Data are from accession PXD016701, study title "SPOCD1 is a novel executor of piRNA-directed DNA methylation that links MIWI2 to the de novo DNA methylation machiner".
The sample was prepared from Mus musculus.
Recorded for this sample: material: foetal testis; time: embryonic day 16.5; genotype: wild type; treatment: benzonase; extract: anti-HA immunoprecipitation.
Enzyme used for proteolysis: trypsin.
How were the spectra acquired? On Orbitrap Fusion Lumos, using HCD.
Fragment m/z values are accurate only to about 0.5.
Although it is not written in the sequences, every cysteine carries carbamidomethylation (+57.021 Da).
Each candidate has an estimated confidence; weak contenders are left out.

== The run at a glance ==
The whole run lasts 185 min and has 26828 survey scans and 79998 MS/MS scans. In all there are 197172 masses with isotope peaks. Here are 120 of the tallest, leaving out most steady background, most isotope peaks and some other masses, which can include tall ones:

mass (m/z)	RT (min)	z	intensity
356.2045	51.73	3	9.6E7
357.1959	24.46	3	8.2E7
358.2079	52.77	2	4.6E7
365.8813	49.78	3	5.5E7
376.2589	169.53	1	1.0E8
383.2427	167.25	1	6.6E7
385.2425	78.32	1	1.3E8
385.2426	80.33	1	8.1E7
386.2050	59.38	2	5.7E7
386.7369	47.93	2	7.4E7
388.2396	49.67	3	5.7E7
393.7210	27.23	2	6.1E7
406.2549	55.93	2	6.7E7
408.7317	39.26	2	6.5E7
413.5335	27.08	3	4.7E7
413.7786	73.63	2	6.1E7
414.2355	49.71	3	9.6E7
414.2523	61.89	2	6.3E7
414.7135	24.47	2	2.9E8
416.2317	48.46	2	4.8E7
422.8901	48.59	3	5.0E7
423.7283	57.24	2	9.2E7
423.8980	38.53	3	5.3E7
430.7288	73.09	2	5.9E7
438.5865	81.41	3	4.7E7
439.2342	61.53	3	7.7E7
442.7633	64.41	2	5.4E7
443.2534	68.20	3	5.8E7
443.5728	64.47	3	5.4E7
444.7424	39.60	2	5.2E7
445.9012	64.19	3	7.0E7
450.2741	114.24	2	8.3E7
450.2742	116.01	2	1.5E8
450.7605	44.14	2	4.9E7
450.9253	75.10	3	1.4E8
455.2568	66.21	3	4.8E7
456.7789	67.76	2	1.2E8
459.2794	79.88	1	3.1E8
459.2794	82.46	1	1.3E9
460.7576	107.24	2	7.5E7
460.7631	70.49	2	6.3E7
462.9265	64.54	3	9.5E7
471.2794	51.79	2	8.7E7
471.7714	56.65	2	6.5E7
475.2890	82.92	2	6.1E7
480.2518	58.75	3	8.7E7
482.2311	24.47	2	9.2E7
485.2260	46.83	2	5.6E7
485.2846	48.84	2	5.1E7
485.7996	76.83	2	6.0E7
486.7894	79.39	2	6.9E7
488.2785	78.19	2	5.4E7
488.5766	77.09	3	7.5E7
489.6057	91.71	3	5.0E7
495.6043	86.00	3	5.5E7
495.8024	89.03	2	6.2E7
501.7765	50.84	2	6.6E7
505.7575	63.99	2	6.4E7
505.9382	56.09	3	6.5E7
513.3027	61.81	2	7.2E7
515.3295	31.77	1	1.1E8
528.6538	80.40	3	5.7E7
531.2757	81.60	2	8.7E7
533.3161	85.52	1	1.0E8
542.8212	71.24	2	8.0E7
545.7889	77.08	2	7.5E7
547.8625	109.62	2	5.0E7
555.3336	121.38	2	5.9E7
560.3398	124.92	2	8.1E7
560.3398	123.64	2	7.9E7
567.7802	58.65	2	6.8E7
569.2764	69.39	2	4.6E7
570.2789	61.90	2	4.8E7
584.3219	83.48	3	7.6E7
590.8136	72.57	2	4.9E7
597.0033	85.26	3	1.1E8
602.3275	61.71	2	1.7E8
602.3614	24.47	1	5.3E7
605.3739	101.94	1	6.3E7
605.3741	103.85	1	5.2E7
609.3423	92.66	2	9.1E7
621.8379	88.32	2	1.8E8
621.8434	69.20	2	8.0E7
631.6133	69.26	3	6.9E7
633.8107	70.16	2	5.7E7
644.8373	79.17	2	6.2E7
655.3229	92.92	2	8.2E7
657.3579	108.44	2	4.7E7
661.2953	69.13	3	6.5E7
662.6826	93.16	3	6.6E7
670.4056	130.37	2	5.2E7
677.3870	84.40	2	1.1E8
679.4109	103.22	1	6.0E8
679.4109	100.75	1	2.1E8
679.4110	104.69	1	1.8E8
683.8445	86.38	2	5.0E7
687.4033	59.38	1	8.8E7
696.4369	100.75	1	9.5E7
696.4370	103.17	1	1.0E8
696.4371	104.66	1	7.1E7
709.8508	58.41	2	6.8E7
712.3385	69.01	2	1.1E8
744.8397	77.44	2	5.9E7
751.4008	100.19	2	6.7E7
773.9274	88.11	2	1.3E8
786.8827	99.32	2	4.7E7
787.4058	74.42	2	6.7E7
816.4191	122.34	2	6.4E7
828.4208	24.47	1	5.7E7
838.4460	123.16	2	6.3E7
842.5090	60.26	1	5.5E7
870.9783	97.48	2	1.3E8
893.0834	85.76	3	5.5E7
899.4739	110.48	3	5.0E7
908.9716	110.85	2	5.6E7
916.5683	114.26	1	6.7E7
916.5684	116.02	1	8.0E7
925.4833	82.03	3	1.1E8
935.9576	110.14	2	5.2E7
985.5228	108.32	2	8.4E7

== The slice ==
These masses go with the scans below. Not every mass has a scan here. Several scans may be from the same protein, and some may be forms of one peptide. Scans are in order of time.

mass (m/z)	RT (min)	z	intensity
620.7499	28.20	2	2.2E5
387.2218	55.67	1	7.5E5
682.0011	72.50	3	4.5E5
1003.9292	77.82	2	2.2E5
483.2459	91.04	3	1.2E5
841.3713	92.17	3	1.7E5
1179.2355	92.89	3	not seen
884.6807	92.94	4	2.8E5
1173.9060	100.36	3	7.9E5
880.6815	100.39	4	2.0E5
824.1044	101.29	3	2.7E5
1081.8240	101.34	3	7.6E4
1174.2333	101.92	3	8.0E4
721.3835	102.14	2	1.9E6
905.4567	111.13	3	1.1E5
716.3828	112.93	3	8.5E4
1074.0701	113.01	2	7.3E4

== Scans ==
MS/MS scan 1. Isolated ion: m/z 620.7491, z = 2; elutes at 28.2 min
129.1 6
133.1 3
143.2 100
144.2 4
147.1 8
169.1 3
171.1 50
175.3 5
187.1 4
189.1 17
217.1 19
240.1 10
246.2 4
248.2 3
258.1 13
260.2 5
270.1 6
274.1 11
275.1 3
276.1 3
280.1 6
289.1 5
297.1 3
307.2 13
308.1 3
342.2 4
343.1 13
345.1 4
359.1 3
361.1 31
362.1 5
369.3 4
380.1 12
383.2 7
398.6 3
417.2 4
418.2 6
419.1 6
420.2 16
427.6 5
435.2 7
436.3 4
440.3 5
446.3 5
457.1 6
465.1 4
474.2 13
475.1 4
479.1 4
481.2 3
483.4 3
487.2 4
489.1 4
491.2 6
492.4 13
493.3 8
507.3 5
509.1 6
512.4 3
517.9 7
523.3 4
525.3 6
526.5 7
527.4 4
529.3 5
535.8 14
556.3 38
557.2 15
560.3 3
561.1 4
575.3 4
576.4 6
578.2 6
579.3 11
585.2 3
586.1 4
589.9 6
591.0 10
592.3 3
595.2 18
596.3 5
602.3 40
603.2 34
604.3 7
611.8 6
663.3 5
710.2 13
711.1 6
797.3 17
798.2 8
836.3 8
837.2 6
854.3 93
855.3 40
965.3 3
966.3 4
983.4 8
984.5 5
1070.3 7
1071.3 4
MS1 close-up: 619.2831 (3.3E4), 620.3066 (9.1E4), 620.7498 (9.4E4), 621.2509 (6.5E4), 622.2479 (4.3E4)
Annotated peaks: 147.1 (y1 +K) | 307.2 (y2 +C) | 435.2 (y3 +Q) | 595.2 (y4 +C) | 710.2 (y5 +D) | 797.3 (y6 +S) | 854.3 (y7 +G) | 983.4 (y8 +E) | 492.4 (y8(2+)) | 1070.3 (y9 +S) | 535.8 (y9(2+)) | 171.1 (b2 +AV) | 258.1 (b3 +S) | 129.1 (y1-H2O) | 289.1 (y2-H2O) | 417.2 (y3-H2O) | 418.2 (y3-NH3) | 578.2 (y4-NH3) | 836.3 (y7-H2O) | 966.3 (y8-NH3) | 240.1 (b3-H2O) | 369.3 (b4-H2O) | 143.2 (a2) | 359.1 (a4) | 596.3 (y4 M+1) | 711.1 (y5 M+1) | 798.2 (y6 M+1) | 855.3 (y7 M+1) | 984.5 (y8 M+1) | 1071.3 (y9 M+1)
Rank 1: AVSEGSDCQCK
Posterior probability: 99%
Not ruled out: none close
From: Olfactomedin-like protein 2B (Olfml2b, Q3V1G4)

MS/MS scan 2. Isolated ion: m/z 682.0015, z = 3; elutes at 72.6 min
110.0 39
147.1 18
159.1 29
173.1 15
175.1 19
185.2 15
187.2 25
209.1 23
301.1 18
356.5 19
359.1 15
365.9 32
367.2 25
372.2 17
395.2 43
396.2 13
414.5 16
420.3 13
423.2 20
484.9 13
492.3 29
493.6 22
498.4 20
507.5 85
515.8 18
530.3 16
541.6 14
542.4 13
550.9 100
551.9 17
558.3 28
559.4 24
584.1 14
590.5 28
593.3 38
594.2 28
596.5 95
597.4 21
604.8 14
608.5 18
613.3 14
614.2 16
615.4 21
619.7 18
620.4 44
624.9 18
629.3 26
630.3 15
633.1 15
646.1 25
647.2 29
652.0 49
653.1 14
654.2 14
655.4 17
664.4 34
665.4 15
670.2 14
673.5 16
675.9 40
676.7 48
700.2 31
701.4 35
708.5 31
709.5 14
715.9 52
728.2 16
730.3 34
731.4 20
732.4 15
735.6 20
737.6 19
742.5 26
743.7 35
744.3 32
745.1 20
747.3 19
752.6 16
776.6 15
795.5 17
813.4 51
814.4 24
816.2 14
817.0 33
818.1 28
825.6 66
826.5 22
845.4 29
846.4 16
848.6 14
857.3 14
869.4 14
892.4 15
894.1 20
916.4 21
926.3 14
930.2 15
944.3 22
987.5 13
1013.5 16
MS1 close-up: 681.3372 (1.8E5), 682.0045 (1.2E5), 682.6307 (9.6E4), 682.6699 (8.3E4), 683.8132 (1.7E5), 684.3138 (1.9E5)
Annotated peaks: 175.1 (y1 +R) | 492.3 (y4 +GFL) | 593.3 (y5 +T) | 730.3 (y6 +H) | 365.9 (y6(2+)) | 845.4 (y7 +D) | 916.4 (y8 +A) | 1013.5 (y9 +P) | 507.5 (y9(2+)) | 550.9 (y10(2+) +S) | 608.5 (y11(2+) +D) | 652.0 (y12(2+) +S) | 708.5 (y13(2+) +L) | 743.7 (y14(2+) +A) | 825.6 (y15(2+) +Y) | 894.1 (y16(2+) +H) | 596.5 (y16(3+)) | 187.2 (b2 +SV) | 395.2 (b4 +AH) | 558.3 (b5 +Y) | 629.3 (b6 +A) | 742.5 (b7 +L) | 944.3 (b9 +SD) | 159.1 (a2) | 675.9 (p-H2O(3+)) | 110.0 (H immonium) | 396.2 (b4 M+1) | 731.4 (y6 M+1) | 846.4 (y7 M+1)
Rank 1: SVAHYALSDSPADHTGFLR
Posterior probability: 99%
Not ruled out: none close
From: Sesquipedalian-2 (Pheta2, Q14B98)

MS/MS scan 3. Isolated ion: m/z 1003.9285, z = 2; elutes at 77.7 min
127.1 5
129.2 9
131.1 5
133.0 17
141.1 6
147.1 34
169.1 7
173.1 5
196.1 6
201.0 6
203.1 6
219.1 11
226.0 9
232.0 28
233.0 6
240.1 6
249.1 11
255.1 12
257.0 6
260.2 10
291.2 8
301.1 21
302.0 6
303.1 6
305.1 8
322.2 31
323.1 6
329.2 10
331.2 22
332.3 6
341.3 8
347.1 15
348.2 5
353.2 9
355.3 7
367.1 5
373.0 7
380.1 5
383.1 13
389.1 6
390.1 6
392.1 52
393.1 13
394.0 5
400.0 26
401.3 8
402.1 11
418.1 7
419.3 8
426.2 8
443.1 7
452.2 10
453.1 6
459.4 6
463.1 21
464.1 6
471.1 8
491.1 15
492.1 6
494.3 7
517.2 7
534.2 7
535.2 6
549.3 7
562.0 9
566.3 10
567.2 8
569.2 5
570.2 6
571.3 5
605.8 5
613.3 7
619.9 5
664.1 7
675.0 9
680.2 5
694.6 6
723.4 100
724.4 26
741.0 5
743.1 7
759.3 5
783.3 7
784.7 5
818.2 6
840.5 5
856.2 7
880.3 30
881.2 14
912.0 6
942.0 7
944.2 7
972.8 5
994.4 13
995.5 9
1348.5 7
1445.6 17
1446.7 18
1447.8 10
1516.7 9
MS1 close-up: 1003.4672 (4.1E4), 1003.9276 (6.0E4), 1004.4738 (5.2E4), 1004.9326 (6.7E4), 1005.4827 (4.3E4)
Annotated peaks: 322.2 (y2 +FR) | 494.3 (y4 +GD) | 783.3 (y6 +CE) | 880.3 (y7 +P) | 994.4 (y8 +N) | 1348.5 (y12) | 675.0 (y12(2+)) | 1445.6 (y13 +P) | 723.4 (y13(2+)) | 1516.7 (y14 +A) | 232.0 (b2 +CA) | 392.1 (b3 +C) | 491.1 (b4 +V) | 562.0 (b5 +A) | 305.1 (y2-NH3) | 133.0 (a1) | 463.1 (a4) | 534.2 (a5) | 393.1 (b3 M+1) | 492.1 (b4 M+1) | 881.2 (y7 M+1) | 995.5 (y8 M+1) | 1446.7 (y13 M+1)
Rank 1: CACVAPPSAVNPCEGDFR
Posterior probability: 99%
Not ruled out: none close
From: Olfactomedin-like protein 2B (Olfml2b, Q3V1G4)

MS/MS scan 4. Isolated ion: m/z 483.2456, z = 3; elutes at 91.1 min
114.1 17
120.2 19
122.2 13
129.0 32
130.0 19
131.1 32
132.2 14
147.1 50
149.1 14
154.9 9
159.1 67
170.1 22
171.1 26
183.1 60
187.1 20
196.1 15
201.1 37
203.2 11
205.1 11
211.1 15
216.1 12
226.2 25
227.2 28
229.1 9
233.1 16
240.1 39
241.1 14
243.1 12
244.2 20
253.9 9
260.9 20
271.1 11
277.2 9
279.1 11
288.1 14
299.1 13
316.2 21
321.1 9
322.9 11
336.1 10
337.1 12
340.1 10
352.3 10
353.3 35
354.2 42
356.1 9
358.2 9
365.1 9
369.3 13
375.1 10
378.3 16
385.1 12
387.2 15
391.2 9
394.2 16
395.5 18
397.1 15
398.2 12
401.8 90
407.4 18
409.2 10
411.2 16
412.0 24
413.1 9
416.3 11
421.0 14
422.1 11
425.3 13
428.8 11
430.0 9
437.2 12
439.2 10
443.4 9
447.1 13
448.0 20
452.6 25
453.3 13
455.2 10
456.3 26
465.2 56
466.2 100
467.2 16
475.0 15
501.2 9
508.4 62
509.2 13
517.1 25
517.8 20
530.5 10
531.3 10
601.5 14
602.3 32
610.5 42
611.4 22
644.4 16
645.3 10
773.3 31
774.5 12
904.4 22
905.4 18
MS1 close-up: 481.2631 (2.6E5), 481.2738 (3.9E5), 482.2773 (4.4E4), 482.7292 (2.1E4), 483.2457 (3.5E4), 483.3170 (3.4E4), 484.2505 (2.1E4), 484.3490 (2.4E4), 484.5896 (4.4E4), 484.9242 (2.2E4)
Annotated peaks: 147.1 (y1 +K) | 159.1 (y3(2+) +LG) | 437.2 (y8(2+)) | 387.2 (b3 +EQE) | 240.1 (b2-H2O) | 466.2 (b8(2+) or y9(2+))
Rank 1: EQEMGSLRAELGK
Posterior probability: 95%
Not ruled out: none close
From: RILP-like protein 1 (Rilpl1, Q9JJC6)

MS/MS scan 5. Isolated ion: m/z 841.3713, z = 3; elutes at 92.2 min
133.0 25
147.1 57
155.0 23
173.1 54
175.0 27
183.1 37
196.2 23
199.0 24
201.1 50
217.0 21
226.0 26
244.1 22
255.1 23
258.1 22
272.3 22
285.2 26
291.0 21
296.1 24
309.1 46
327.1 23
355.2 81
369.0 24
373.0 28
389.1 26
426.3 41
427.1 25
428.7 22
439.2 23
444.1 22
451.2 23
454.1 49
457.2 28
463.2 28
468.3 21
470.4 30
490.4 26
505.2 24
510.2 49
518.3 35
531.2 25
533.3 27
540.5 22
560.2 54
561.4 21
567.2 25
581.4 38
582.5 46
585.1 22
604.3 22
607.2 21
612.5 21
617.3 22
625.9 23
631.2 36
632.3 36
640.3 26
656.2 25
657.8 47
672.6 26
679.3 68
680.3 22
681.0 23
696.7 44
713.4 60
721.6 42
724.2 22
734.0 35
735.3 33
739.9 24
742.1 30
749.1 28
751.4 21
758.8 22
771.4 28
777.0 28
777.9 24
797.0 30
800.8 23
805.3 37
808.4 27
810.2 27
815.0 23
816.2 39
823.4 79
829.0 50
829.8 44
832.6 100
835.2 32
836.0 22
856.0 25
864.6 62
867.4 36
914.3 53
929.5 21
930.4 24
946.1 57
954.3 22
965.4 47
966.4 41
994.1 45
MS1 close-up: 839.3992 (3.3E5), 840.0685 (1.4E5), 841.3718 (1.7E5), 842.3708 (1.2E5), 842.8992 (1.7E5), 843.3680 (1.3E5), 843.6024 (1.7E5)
Annotated peaks: 175.0 (y1 +R) | 451.2 (y3 +YL) | 679.3 (y5 +VE) | 867.4 (y7 +GM) | 657.8 (y11(2+)) | 771.4 (y13(2+) +VQ) | 829.0 (y14(2+) +D) | 864.6 (y15(2+) +A) | 946.1 (y16(2+) +Y) | 631.2 (y16(3+)) | 201.1 (b2 +EA) | 258.1 (b3 +G) | 373.0 (b4 +D) | 632.3 (b6 +VC) | 173.1 (a2) | 680.3 (y5 M+1)
Rank 1: EAGDVCYADVQKDGM[+15.9949]GMVEYLR
Posterior probability: 98%
Not ruled out: none close
From: Serine/arginine-rich splicing factor 9 (Srsf9, Q9D0B0)

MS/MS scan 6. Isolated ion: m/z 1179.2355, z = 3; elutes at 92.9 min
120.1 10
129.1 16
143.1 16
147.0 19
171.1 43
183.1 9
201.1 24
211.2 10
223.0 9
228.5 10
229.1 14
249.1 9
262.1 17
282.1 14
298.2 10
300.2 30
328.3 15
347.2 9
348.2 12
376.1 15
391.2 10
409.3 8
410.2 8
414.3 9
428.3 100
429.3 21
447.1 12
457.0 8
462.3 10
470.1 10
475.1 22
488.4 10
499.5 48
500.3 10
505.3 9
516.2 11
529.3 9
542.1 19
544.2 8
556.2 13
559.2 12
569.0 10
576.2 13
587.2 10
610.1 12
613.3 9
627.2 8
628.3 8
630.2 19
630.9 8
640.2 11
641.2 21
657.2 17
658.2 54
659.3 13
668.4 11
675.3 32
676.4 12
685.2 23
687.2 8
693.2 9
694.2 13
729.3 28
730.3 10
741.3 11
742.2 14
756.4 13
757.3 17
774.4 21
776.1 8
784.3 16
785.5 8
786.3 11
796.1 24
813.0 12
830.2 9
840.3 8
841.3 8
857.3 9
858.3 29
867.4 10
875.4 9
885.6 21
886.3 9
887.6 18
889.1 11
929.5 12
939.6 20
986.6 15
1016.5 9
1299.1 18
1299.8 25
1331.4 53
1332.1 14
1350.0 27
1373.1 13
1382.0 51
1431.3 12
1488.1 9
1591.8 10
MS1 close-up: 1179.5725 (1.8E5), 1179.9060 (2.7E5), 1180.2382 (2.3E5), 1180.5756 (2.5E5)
Annotated peaks: 147.0 (y1 +K) | 428.3 (y4 +PLA) | 499.5 (y5 +A) | 729.3 (y7 +TE) | 929.5 (y9 +AE) | 1016.5 (y10 +S) | 796.1 (y15(2+)) | 889.1 (y17(2+) +SV) | 939.6 (y18(2+) +T) | 1331.4 (y25(2+)) | 1382.0 (y26(2+) +T) | 1431.3 (y27(2+) +V) | 1488.1 (y28(2+) +N) | 171.1 (b2 +VA) | 300.2 (b3 +E) | 447.1 (b4 +F) | 675.3 (b6 +NN) | 774.4 (b7 +V) | 875.4 (b8 +T) | 129.1 (y1-H2O) | 201.1 (y2-NH3) | 840.3 (y8-H2O) | 282.1 (b3-H2O) | 544.2 (b5-NH3) | 658.2 (b6-NH3) | 756.4 (b7-H2O) | 757.3 (b7-NH3) | 143.1 (a2) | 858.3 (b8-NH3 or y8) | 120.1 (F immonium) | 429.3 (y4 M+1) | 500.3 (y5 M+1) | 659.3 (b6-NH3 M+1) | 676.4 (b6 M+1) | 730.3 (y7 M+1)
Rank 1: VAEFNNVTPLSEEEVTSVKDM[+15.9949]SPSAETEAPLAK
Posterior probability: 99%
Not ruled out: none close
From: Microtubule-associated protein 4 (Map4, P27546)

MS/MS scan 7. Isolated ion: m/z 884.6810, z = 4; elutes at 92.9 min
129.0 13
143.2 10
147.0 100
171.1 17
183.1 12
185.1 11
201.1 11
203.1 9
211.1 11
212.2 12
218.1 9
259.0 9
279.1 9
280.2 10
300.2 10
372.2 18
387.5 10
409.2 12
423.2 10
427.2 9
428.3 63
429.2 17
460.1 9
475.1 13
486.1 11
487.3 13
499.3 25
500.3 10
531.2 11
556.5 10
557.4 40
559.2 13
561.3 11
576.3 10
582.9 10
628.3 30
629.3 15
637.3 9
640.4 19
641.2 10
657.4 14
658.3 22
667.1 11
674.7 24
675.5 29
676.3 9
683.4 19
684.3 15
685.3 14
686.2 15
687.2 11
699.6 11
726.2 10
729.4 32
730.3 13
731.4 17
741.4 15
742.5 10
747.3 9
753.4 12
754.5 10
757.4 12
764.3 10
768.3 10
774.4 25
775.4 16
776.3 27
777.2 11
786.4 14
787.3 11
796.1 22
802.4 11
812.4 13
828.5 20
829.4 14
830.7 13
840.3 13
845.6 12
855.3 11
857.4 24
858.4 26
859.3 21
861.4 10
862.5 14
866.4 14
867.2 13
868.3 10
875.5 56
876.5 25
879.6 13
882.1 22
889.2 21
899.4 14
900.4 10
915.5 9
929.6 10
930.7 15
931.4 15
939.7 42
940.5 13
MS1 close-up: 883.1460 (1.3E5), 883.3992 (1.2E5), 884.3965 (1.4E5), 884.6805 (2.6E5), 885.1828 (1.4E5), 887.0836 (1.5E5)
Same neutral mass as scan 6, at another charge and at about the same time. The peaks in common include scan 6's b8, y1, y4, y5, y7, y9, y17(2+) and y18(2+).
Annotated peaks: 147.0 (y1 +K) | 218.1 (y2 +A) | 428.3 (y4 +PL) | 499.3 (y5 +A) | 628.3 (y6 +E) | 729.4 (y7 +T) | 858.4 (y8 +E) | 929.6 (y9 +A) | 557.4 (y11(2+) +PS) | 845.6 (y16(2+)) | 889.2 (y17(2+) +S) | 939.7 (y18(2+) +T) | 171.1 (b2 +VA) | 300.2 (b3 +E) | 561.3 (b5 +FN) | 774.4 (b7 +NV) | 875.5 (b8 +T) | 129.0 (y1-H2O) | 201.1 (y2-NH3) | 757.4 (b7-NH3) | 857.4 (b8-H2O) | 500.3 (y5 M+1) | 629.3 (y6 M+1) | 730.3 (y7 M+1) | 775.4 (b7 M+1) | 876.5 (b8 M+1)
Rank 1: VAEFNNVTPLSEEEVTSVKDM[+15.9949]SPSAETEAPLAK
Posterior probability: 99%
Not ruled out: none close
From: Microtubule-associated protein 4 (Map4, P27546)

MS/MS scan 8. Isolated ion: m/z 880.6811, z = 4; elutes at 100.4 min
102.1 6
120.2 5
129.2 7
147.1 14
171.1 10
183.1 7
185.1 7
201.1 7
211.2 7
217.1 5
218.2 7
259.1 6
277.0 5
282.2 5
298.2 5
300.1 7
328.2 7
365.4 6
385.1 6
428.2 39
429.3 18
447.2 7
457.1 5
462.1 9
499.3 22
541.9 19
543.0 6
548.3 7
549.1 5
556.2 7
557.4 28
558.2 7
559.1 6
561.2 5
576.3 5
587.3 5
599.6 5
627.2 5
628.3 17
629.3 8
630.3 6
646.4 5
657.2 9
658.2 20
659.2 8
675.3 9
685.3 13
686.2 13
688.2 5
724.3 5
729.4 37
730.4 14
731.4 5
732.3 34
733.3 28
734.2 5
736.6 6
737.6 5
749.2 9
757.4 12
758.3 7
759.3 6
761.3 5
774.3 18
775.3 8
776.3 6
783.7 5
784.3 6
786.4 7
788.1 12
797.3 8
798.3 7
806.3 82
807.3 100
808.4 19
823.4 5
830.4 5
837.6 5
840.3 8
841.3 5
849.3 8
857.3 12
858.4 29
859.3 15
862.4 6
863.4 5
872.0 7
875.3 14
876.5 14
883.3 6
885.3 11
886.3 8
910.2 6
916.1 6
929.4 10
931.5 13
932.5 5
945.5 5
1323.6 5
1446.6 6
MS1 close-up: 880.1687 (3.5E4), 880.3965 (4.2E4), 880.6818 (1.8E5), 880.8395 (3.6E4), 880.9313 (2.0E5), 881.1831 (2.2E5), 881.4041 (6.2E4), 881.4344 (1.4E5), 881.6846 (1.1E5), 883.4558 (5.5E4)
Against scan 6, the neutral mass is about 15.99 Da lighter. Recurring here: that scan's b6, b7, b8, y1, y4, y5, y7 and y9. Shifted by that mass, divided by the ion's charge: scan 6's y15(2+) to 788.1, y18(2+) to 931.5.
Annotated peaks: 147.1 (y1 +K) | 218.2 (y2 +A) | 428.2 (y4 +PL) | 499.3 (y5 +A) | 628.3 (y6 +E) | 729.4 (y7 +T) | 858.4 (y8 +E) | 929.4 (y9 +A) | 557.4 (y11(2+) +PS) | 788.1 (y15(2+)) | 837.6 (y16(2+) +V) | 931.5 (y18(2+) +TS) | 171.1 (b2 +VA) | 300.1 (b3 +E) | 447.2 (b4 +F) | 561.2 (b5 +N) | 675.3 (b6 +N) | 774.3 (b7 +V) | 875.3 (b8 +T) | 806.3 (y23-H2O(3+)) | 657.2 (b6-H2O) | 658.2 (b6-NH3) | 757.4 (b7-NH3) | 857.3 (b8-H2O) | 120.2 (F immonium) | 629.3 (y6 M+1) | 659.2 (b6-NH3 M+1) | 730.4 (y7 M+1) | 758.3 (b7-NH3 M+1) | 775.3 (b7 M+1) | 859.3 (y8 M+1)
Rank 1: VAEFNNVTPLSEEEVTSVKDMSPSAETEAPLAK
Posterior probability: 99%
Not ruled out: none close
From: Microtubule-associated protein 4 (Map4, P27546)

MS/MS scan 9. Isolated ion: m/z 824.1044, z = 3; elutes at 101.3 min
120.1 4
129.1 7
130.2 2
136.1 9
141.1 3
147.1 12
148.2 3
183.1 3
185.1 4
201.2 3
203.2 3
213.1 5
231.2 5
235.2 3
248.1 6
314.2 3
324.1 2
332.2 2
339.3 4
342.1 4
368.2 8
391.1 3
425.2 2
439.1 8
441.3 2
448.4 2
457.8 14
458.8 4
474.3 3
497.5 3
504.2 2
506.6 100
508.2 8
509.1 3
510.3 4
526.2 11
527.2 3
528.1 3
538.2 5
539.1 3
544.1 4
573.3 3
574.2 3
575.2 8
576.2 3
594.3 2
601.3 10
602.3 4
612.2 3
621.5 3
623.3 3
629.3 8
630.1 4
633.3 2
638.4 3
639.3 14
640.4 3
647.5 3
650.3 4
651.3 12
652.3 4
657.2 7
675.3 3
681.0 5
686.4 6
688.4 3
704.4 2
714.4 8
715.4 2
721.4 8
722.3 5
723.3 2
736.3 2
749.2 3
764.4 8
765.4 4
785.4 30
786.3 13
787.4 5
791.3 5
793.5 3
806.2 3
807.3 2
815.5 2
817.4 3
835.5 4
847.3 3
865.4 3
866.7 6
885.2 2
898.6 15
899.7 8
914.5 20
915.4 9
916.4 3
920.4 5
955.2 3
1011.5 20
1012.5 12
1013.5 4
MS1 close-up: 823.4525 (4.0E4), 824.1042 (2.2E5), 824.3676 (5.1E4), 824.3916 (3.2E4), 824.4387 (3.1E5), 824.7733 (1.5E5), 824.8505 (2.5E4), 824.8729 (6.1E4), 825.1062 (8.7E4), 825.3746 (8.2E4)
Annotated peaks: 147.1 (y1 +K) | 248.1 (y2 +T) | 474.3 (y4 +LL) | 688.4 (y6 +DV) | 817.4 (y7 +E) | 914.5 (y8 +P) | 457.8 (y8(2+)) | 1011.5 (y9 +P) | 506.6 (y9(2+)) | 898.6 (y16(2+)) | 675.3 (b6) | 915.4 (y8 M+1) | 1012.5 (y9 M+1)
Rank 1: ETETTLPIKM[+15.9949]DLAPPEDVLLTK
Posterior probability: 99%
Not ruled out: none close
From: Microtubule-associated protein 4 (Map4, P27546)

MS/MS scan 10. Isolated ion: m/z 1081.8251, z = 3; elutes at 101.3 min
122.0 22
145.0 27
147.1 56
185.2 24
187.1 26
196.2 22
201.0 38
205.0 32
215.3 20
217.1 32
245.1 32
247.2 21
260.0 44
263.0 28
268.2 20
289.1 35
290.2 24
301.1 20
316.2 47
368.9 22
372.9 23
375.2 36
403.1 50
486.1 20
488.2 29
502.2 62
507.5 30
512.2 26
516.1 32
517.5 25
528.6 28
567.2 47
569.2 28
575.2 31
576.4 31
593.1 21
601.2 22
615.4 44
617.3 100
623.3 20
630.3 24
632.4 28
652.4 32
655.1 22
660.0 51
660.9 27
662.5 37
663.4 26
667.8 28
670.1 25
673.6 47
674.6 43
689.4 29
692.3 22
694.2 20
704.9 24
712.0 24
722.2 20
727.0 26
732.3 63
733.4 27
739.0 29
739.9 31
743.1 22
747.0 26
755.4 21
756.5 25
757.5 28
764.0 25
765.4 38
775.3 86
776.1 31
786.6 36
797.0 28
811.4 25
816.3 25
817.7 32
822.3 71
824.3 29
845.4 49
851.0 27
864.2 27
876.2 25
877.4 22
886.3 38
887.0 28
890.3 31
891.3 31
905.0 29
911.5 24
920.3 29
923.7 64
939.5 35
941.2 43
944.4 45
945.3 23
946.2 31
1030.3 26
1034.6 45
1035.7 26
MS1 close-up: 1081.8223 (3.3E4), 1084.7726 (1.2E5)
Annotated peaks: 147.1 (y1 +K) | 375.2 (y3 +DI) | 488.2 (y4 +I) | 575.2 (y5 +S) | 662.5 (y6 +S) | 822.3 (y7 +C) | 1034.6 (y9 +PD) | 187.1 (b2 +AD) | 403.1 (b4 +TD) | 502.2 (b5 +V) | 816.3 (b8 +DKA) | 944.4 (b9 +Q) | 260.0 (y2 or a3) | 617.3 (b6 or b12(2+)) | 945.3 (b9 M+1) | 1035.7 (y9 M+1)
Rank 1: ADTDVDKAQSSDLMLDTSSLDPDCSSIDIK isolated at M+1
Posterior probability: 90%
Not ruled out: none close

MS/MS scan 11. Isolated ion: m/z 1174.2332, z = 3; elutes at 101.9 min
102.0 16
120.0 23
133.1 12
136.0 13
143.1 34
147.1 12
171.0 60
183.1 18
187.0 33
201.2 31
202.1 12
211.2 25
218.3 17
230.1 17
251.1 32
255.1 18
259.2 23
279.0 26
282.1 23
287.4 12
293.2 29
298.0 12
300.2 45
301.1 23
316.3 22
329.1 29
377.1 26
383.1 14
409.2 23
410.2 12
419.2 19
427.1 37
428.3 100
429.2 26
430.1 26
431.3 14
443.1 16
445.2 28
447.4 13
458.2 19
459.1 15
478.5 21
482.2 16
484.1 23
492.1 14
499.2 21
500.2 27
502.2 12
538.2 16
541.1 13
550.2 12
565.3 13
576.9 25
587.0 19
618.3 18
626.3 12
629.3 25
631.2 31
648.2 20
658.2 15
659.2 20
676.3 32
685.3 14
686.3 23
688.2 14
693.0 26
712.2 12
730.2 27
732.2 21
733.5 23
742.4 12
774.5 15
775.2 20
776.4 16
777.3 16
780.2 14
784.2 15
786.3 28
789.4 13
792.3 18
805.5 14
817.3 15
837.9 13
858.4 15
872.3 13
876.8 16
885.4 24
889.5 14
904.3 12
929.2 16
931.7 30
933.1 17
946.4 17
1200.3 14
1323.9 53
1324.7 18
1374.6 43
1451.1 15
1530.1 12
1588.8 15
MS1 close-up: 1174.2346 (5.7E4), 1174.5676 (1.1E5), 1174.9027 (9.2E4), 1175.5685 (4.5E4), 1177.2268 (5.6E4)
Annotated peaks: 147.1 (y1 +K) | 218.3 (y2 +A) | 428.3 (y4 +PL) | 499.2 (y5 +A) | 837.9 (y16(2+)) | 931.7 (y18(2+) +TS) | 171.0 (b2 +VA) | 300.2 (b3 +E) | 676.3 (b6 +FNN[+0.9840]) | 775.2 (b7 +V) | 201.2 (y2-NH3) | 282.1 (b3-H2O) | 658.2 (b6-H2O) | 659.2 (b6-NH3) | 143.1 (a2) | 858.4 (y8 or b8-H2O) | 120.0 (F immonium)
Rank 1: VAEFNN[+0.9840]VTPLSEEEVTSVKDMSPSAETEAPLAK
Posterior probability: 45%
Not ruled out: VAEFN[+0.9840]NVTPLSEEEVTSVKDMSPSAETEAPLAK [15%]
From: Microtubule-associated protein 4 (Map4, P27546), if the peptide is right

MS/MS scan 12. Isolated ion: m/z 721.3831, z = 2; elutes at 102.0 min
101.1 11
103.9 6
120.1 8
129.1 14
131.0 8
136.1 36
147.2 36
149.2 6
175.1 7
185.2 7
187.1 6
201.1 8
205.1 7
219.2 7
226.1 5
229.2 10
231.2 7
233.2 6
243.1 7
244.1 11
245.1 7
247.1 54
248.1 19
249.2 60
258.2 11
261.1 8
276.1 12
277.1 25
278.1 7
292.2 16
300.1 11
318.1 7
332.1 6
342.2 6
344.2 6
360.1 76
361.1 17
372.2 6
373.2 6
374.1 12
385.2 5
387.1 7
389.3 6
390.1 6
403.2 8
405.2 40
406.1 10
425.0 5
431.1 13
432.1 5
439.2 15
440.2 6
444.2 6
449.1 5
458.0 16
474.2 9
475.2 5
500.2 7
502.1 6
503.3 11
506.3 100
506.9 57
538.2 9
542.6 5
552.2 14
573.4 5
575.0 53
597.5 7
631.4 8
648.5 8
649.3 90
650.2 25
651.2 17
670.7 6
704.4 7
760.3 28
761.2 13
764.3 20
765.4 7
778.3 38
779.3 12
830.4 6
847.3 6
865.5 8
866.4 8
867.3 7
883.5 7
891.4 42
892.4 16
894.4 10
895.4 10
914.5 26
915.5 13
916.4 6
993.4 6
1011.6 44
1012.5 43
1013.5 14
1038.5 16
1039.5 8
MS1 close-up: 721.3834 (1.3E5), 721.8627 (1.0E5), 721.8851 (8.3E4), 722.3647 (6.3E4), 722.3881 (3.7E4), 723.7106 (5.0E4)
Compared with scan 9, the neutral mass is about 1028.54 Da lighter. The peaks in common include scan 9's y1, y2, y4, y8, y8(2+), y9 and y9(2+).
Annotated peaks: 147.2 (y1 +K) | 248.1 (y2 +T) | 474.2 (y4 +LL) | 573.4 (y5 +V) | 914.5 (y8 +PED) | 458.0 (y8(2+)) | 1011.6 (y9 +P) | 506.3 (y9(2+)) | 247.1 (b2 +MD) | 360.1 (b3 +L) | 431.1 (b4 +A) | 129.1 (y1-H2O) | 231.2 (y2-NH3) | 344.2 (y3-NH3) | 342.2 (b3-H2O) | 219.2 (a2) | 332.1 (a3) | 403.2 (a4) | 500.2 (a5) | 432.1 (b4 M+1) | 915.5 (y8 M+1)
Rank 1: MDLAPPEDVLLTK
Posterior probability: 99%
Not ruled out: none close
From: Microtubule-associated protein 4 (Map4, P27546)

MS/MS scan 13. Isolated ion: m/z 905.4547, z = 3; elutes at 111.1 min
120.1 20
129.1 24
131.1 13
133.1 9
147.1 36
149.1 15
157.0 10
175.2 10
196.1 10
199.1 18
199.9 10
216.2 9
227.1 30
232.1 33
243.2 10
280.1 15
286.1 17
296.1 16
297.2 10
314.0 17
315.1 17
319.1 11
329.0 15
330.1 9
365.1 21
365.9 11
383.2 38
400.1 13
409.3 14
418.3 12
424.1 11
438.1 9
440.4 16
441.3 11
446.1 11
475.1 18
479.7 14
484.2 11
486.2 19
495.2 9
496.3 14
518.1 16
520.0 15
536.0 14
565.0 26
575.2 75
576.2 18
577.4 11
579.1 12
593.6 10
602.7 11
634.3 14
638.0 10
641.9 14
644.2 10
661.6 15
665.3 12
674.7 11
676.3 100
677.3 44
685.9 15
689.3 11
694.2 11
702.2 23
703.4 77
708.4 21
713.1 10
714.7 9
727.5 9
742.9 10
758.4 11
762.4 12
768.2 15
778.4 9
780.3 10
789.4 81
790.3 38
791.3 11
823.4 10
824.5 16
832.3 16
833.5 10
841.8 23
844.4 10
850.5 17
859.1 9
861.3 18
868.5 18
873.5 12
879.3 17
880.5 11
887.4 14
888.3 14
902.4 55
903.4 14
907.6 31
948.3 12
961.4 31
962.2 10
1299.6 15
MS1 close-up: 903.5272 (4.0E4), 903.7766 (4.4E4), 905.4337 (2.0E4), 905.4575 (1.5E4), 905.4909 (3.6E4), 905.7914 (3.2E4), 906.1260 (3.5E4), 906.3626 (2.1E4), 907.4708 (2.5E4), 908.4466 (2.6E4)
Annotated peaks: 175.2 (y1 +R) | 232.1 (y2 +G) | 518.1 (y5 +GND) | 575.2 (y6 +G) | 676.3 (y7 +T) | 789.4 (y8 +L) | 902.4 (y9 +L) | 708.4 (y14(2+)) | 296.1 (b3 +GHT) | 409.3 (b4 +L) | 879.3 (b9) | 440.4 (b9(2+)) | 1299.6 (b12 +CFL) | 850.5 (b16(2+)) | 634.3 (b7-H2O) | 762.4 (b8-H2O) | 120.1 (F immonium) | 576.2 (y6 M+1) | 677.3 (y7 M+1) | 790.3 (y8 M+1) | 880.5 (b9 M+1) | 903.4 (y9 M+1)
Rank 1: GHTLGVSQVCFLPESSLLLTGGNDGR
Posterior probability: 99%
Not ruled out: none close
From: WD repeat-containing protein 53 (Wdr53, Q9DB94)

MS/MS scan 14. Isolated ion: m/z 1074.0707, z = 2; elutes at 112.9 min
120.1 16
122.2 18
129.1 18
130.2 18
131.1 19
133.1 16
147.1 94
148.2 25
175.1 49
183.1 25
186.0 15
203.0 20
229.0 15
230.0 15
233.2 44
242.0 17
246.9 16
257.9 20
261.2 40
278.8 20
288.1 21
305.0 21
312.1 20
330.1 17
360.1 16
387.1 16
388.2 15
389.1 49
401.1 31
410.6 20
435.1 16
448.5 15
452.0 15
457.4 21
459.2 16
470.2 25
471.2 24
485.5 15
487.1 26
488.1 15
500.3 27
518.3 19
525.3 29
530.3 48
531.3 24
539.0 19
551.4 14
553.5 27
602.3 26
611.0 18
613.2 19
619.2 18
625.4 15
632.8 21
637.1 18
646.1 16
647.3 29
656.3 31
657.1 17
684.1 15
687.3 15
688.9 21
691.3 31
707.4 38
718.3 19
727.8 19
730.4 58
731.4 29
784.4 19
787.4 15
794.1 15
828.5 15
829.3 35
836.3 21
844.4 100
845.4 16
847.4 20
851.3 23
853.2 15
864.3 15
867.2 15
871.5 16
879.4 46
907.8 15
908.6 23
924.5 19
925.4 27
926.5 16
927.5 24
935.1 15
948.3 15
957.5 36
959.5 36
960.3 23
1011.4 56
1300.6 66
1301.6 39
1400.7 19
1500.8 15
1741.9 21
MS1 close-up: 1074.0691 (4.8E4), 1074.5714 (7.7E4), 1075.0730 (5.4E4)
Annotated peaks: 175.1 (y1 +R) | 288.1 (y2 +L) | 401.1 (y3 +L) | 530.3 (y4 +E) | 730.4 (y6 +SI) | 844.4 (y7 +N) | 957.5 (y8 +I) | 1300.6 (y11 +SQQ) | 1500.8 (y13 +TV) | 261.2 (b2 +FL) | 389.1 (b3 +Q) | 518.3 (b4 +E) | 647.3 (b5 +E) | 847.4 (b7 +TV) | 625.4 (y5-H2O) | 500.3 (b4-H2O) | 829.3 (b7-H2O) | 1400.7 (b12-NH3) | 233.2 (a2) | 619.2 (a5) | 845.4 (y7 M+1) | 1301.6 (y11 M+1)
Rank 1: FLQEETVSQQINSIELLR
Posterior probability: 99%
Not ruled out: none close
From: Olfactomedin-like protein 2B (Olfml2b, Q3V1G4)

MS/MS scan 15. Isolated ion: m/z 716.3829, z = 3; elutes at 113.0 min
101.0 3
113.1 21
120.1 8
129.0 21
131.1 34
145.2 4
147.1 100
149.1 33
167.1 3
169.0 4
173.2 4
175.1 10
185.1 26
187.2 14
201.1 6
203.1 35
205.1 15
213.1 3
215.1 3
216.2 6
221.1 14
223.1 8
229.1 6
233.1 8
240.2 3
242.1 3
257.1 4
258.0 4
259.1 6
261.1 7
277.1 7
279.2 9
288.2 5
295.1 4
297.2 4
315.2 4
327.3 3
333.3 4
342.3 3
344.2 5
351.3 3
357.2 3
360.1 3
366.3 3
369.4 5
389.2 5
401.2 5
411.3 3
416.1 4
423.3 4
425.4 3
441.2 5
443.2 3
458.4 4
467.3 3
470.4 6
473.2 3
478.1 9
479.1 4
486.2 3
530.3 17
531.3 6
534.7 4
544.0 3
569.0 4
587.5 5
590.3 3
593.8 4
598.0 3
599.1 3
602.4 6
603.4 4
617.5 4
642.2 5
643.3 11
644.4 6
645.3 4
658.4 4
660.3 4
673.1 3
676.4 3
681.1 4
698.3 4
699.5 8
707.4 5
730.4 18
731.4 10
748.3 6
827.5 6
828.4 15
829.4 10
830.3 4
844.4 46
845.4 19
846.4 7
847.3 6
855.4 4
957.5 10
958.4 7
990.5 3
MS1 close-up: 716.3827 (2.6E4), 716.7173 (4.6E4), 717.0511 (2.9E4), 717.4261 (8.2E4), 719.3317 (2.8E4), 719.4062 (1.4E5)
Same neutral mass as scan 14, in a different charge state and at about the same time. Recurring here: scan 14's b3, y1, y2, y3, y4, y6, y7 and y8.
Annotated peaks: 175.1 (y1 +R) | 288.2 (y2 +L) | 401.2 (y3 +L) | 530.3 (y4 +E) | 643.3 (y5 +I) | 730.4 (y6 +S) | 844.4 (y7 +N) | 957.5 (y8 +I) | 261.1 (b2 +FL) | 131.1 (b2(2+)) | 389.2 (b3 +Q) | 748.3 (b6 +EET) | 233.1 (a2) | 120.1 (F immonium) | 531.3 (y4 M+1) | 644.4 (y5 M+1) | 731.4 (y6 M+1) | 845.4 (y7 M+1) | 958.4 (y8 M+1)
Rank 1: FLQEETVSQQINSIELLR
Posterior probability: 99%
Not ruled out: none close
From: Olfactomedin-like protein 2B (Olfml2b, Q3V1G4)

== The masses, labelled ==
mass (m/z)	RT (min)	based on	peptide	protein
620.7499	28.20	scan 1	AVSEGSDCQCK	Olfml2b
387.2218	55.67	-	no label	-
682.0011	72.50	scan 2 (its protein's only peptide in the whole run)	SVAHYALSDSPADHTGFLR	Pheta2 (rests on one peptide)
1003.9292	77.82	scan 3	CACVAPPSAVNPCEGDFR	Olfml2b
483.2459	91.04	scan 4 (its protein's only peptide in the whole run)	EQEMGSLRAELGK	Rilpl1 (rests on one peptide)
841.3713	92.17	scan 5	EAGDVCYADVQKDGM[+15.9949]GMVEYLR	Srsf9
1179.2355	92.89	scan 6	VAEFNNVTPLSEEEVTSVKDM[+15.9949]SPSAETEAPLAK	Map4
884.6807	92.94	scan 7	VAEFNNVTPLSEEEVTSVKDM[+15.9949]SPSAETEAPLAK	Map4
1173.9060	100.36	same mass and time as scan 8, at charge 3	VAEFNNVTPLSEEEVTSVKDMSPSAETEAPLAK	Map4
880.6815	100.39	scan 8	VAEFNNVTPLSEEEVTSVKDMSPSAETEAPLAK	Map4
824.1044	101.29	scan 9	ETETTLPIKM[+15.9949]DLAPPEDVLLTK	Map4
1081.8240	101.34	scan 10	ADTDVDKAQSSDLMLDTSSLDPDCSSIDIK isolated at M+1	-
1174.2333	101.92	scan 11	VAEFNN[+0.9840]VTPLSEEEVTSVKDMSPSAETEAPLAK (only a guess)	Map4, if the peptide is right
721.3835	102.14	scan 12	MDLAPPEDVLLTK	Map4
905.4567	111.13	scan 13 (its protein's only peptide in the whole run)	GHTLGVSQVCFLPESSLLLTGGNDGR	Wdr53 (rests on one peptide)
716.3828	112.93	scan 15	FLQEETVSQQINSIELLR	Olfml2b
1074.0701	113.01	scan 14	FLQEETVSQQINSIELLR	Olfml2b

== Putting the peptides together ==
- Scans 1, 3, 14 and 15: 3 peptides of Olfactomedin-like protein 2B (Olfml2b, Q3V1G4). These scans cover residues 68-78, 116-133 and 246-263 of its 746 residues.
- Scans 6, 7, 8, 9 and 12: 3 peptides of Microtubule-associated protein 4 (Map4, P27546). These scans cover residues 348-369 and 496-528 of its 1125 residues. Scan 11 may belong here too.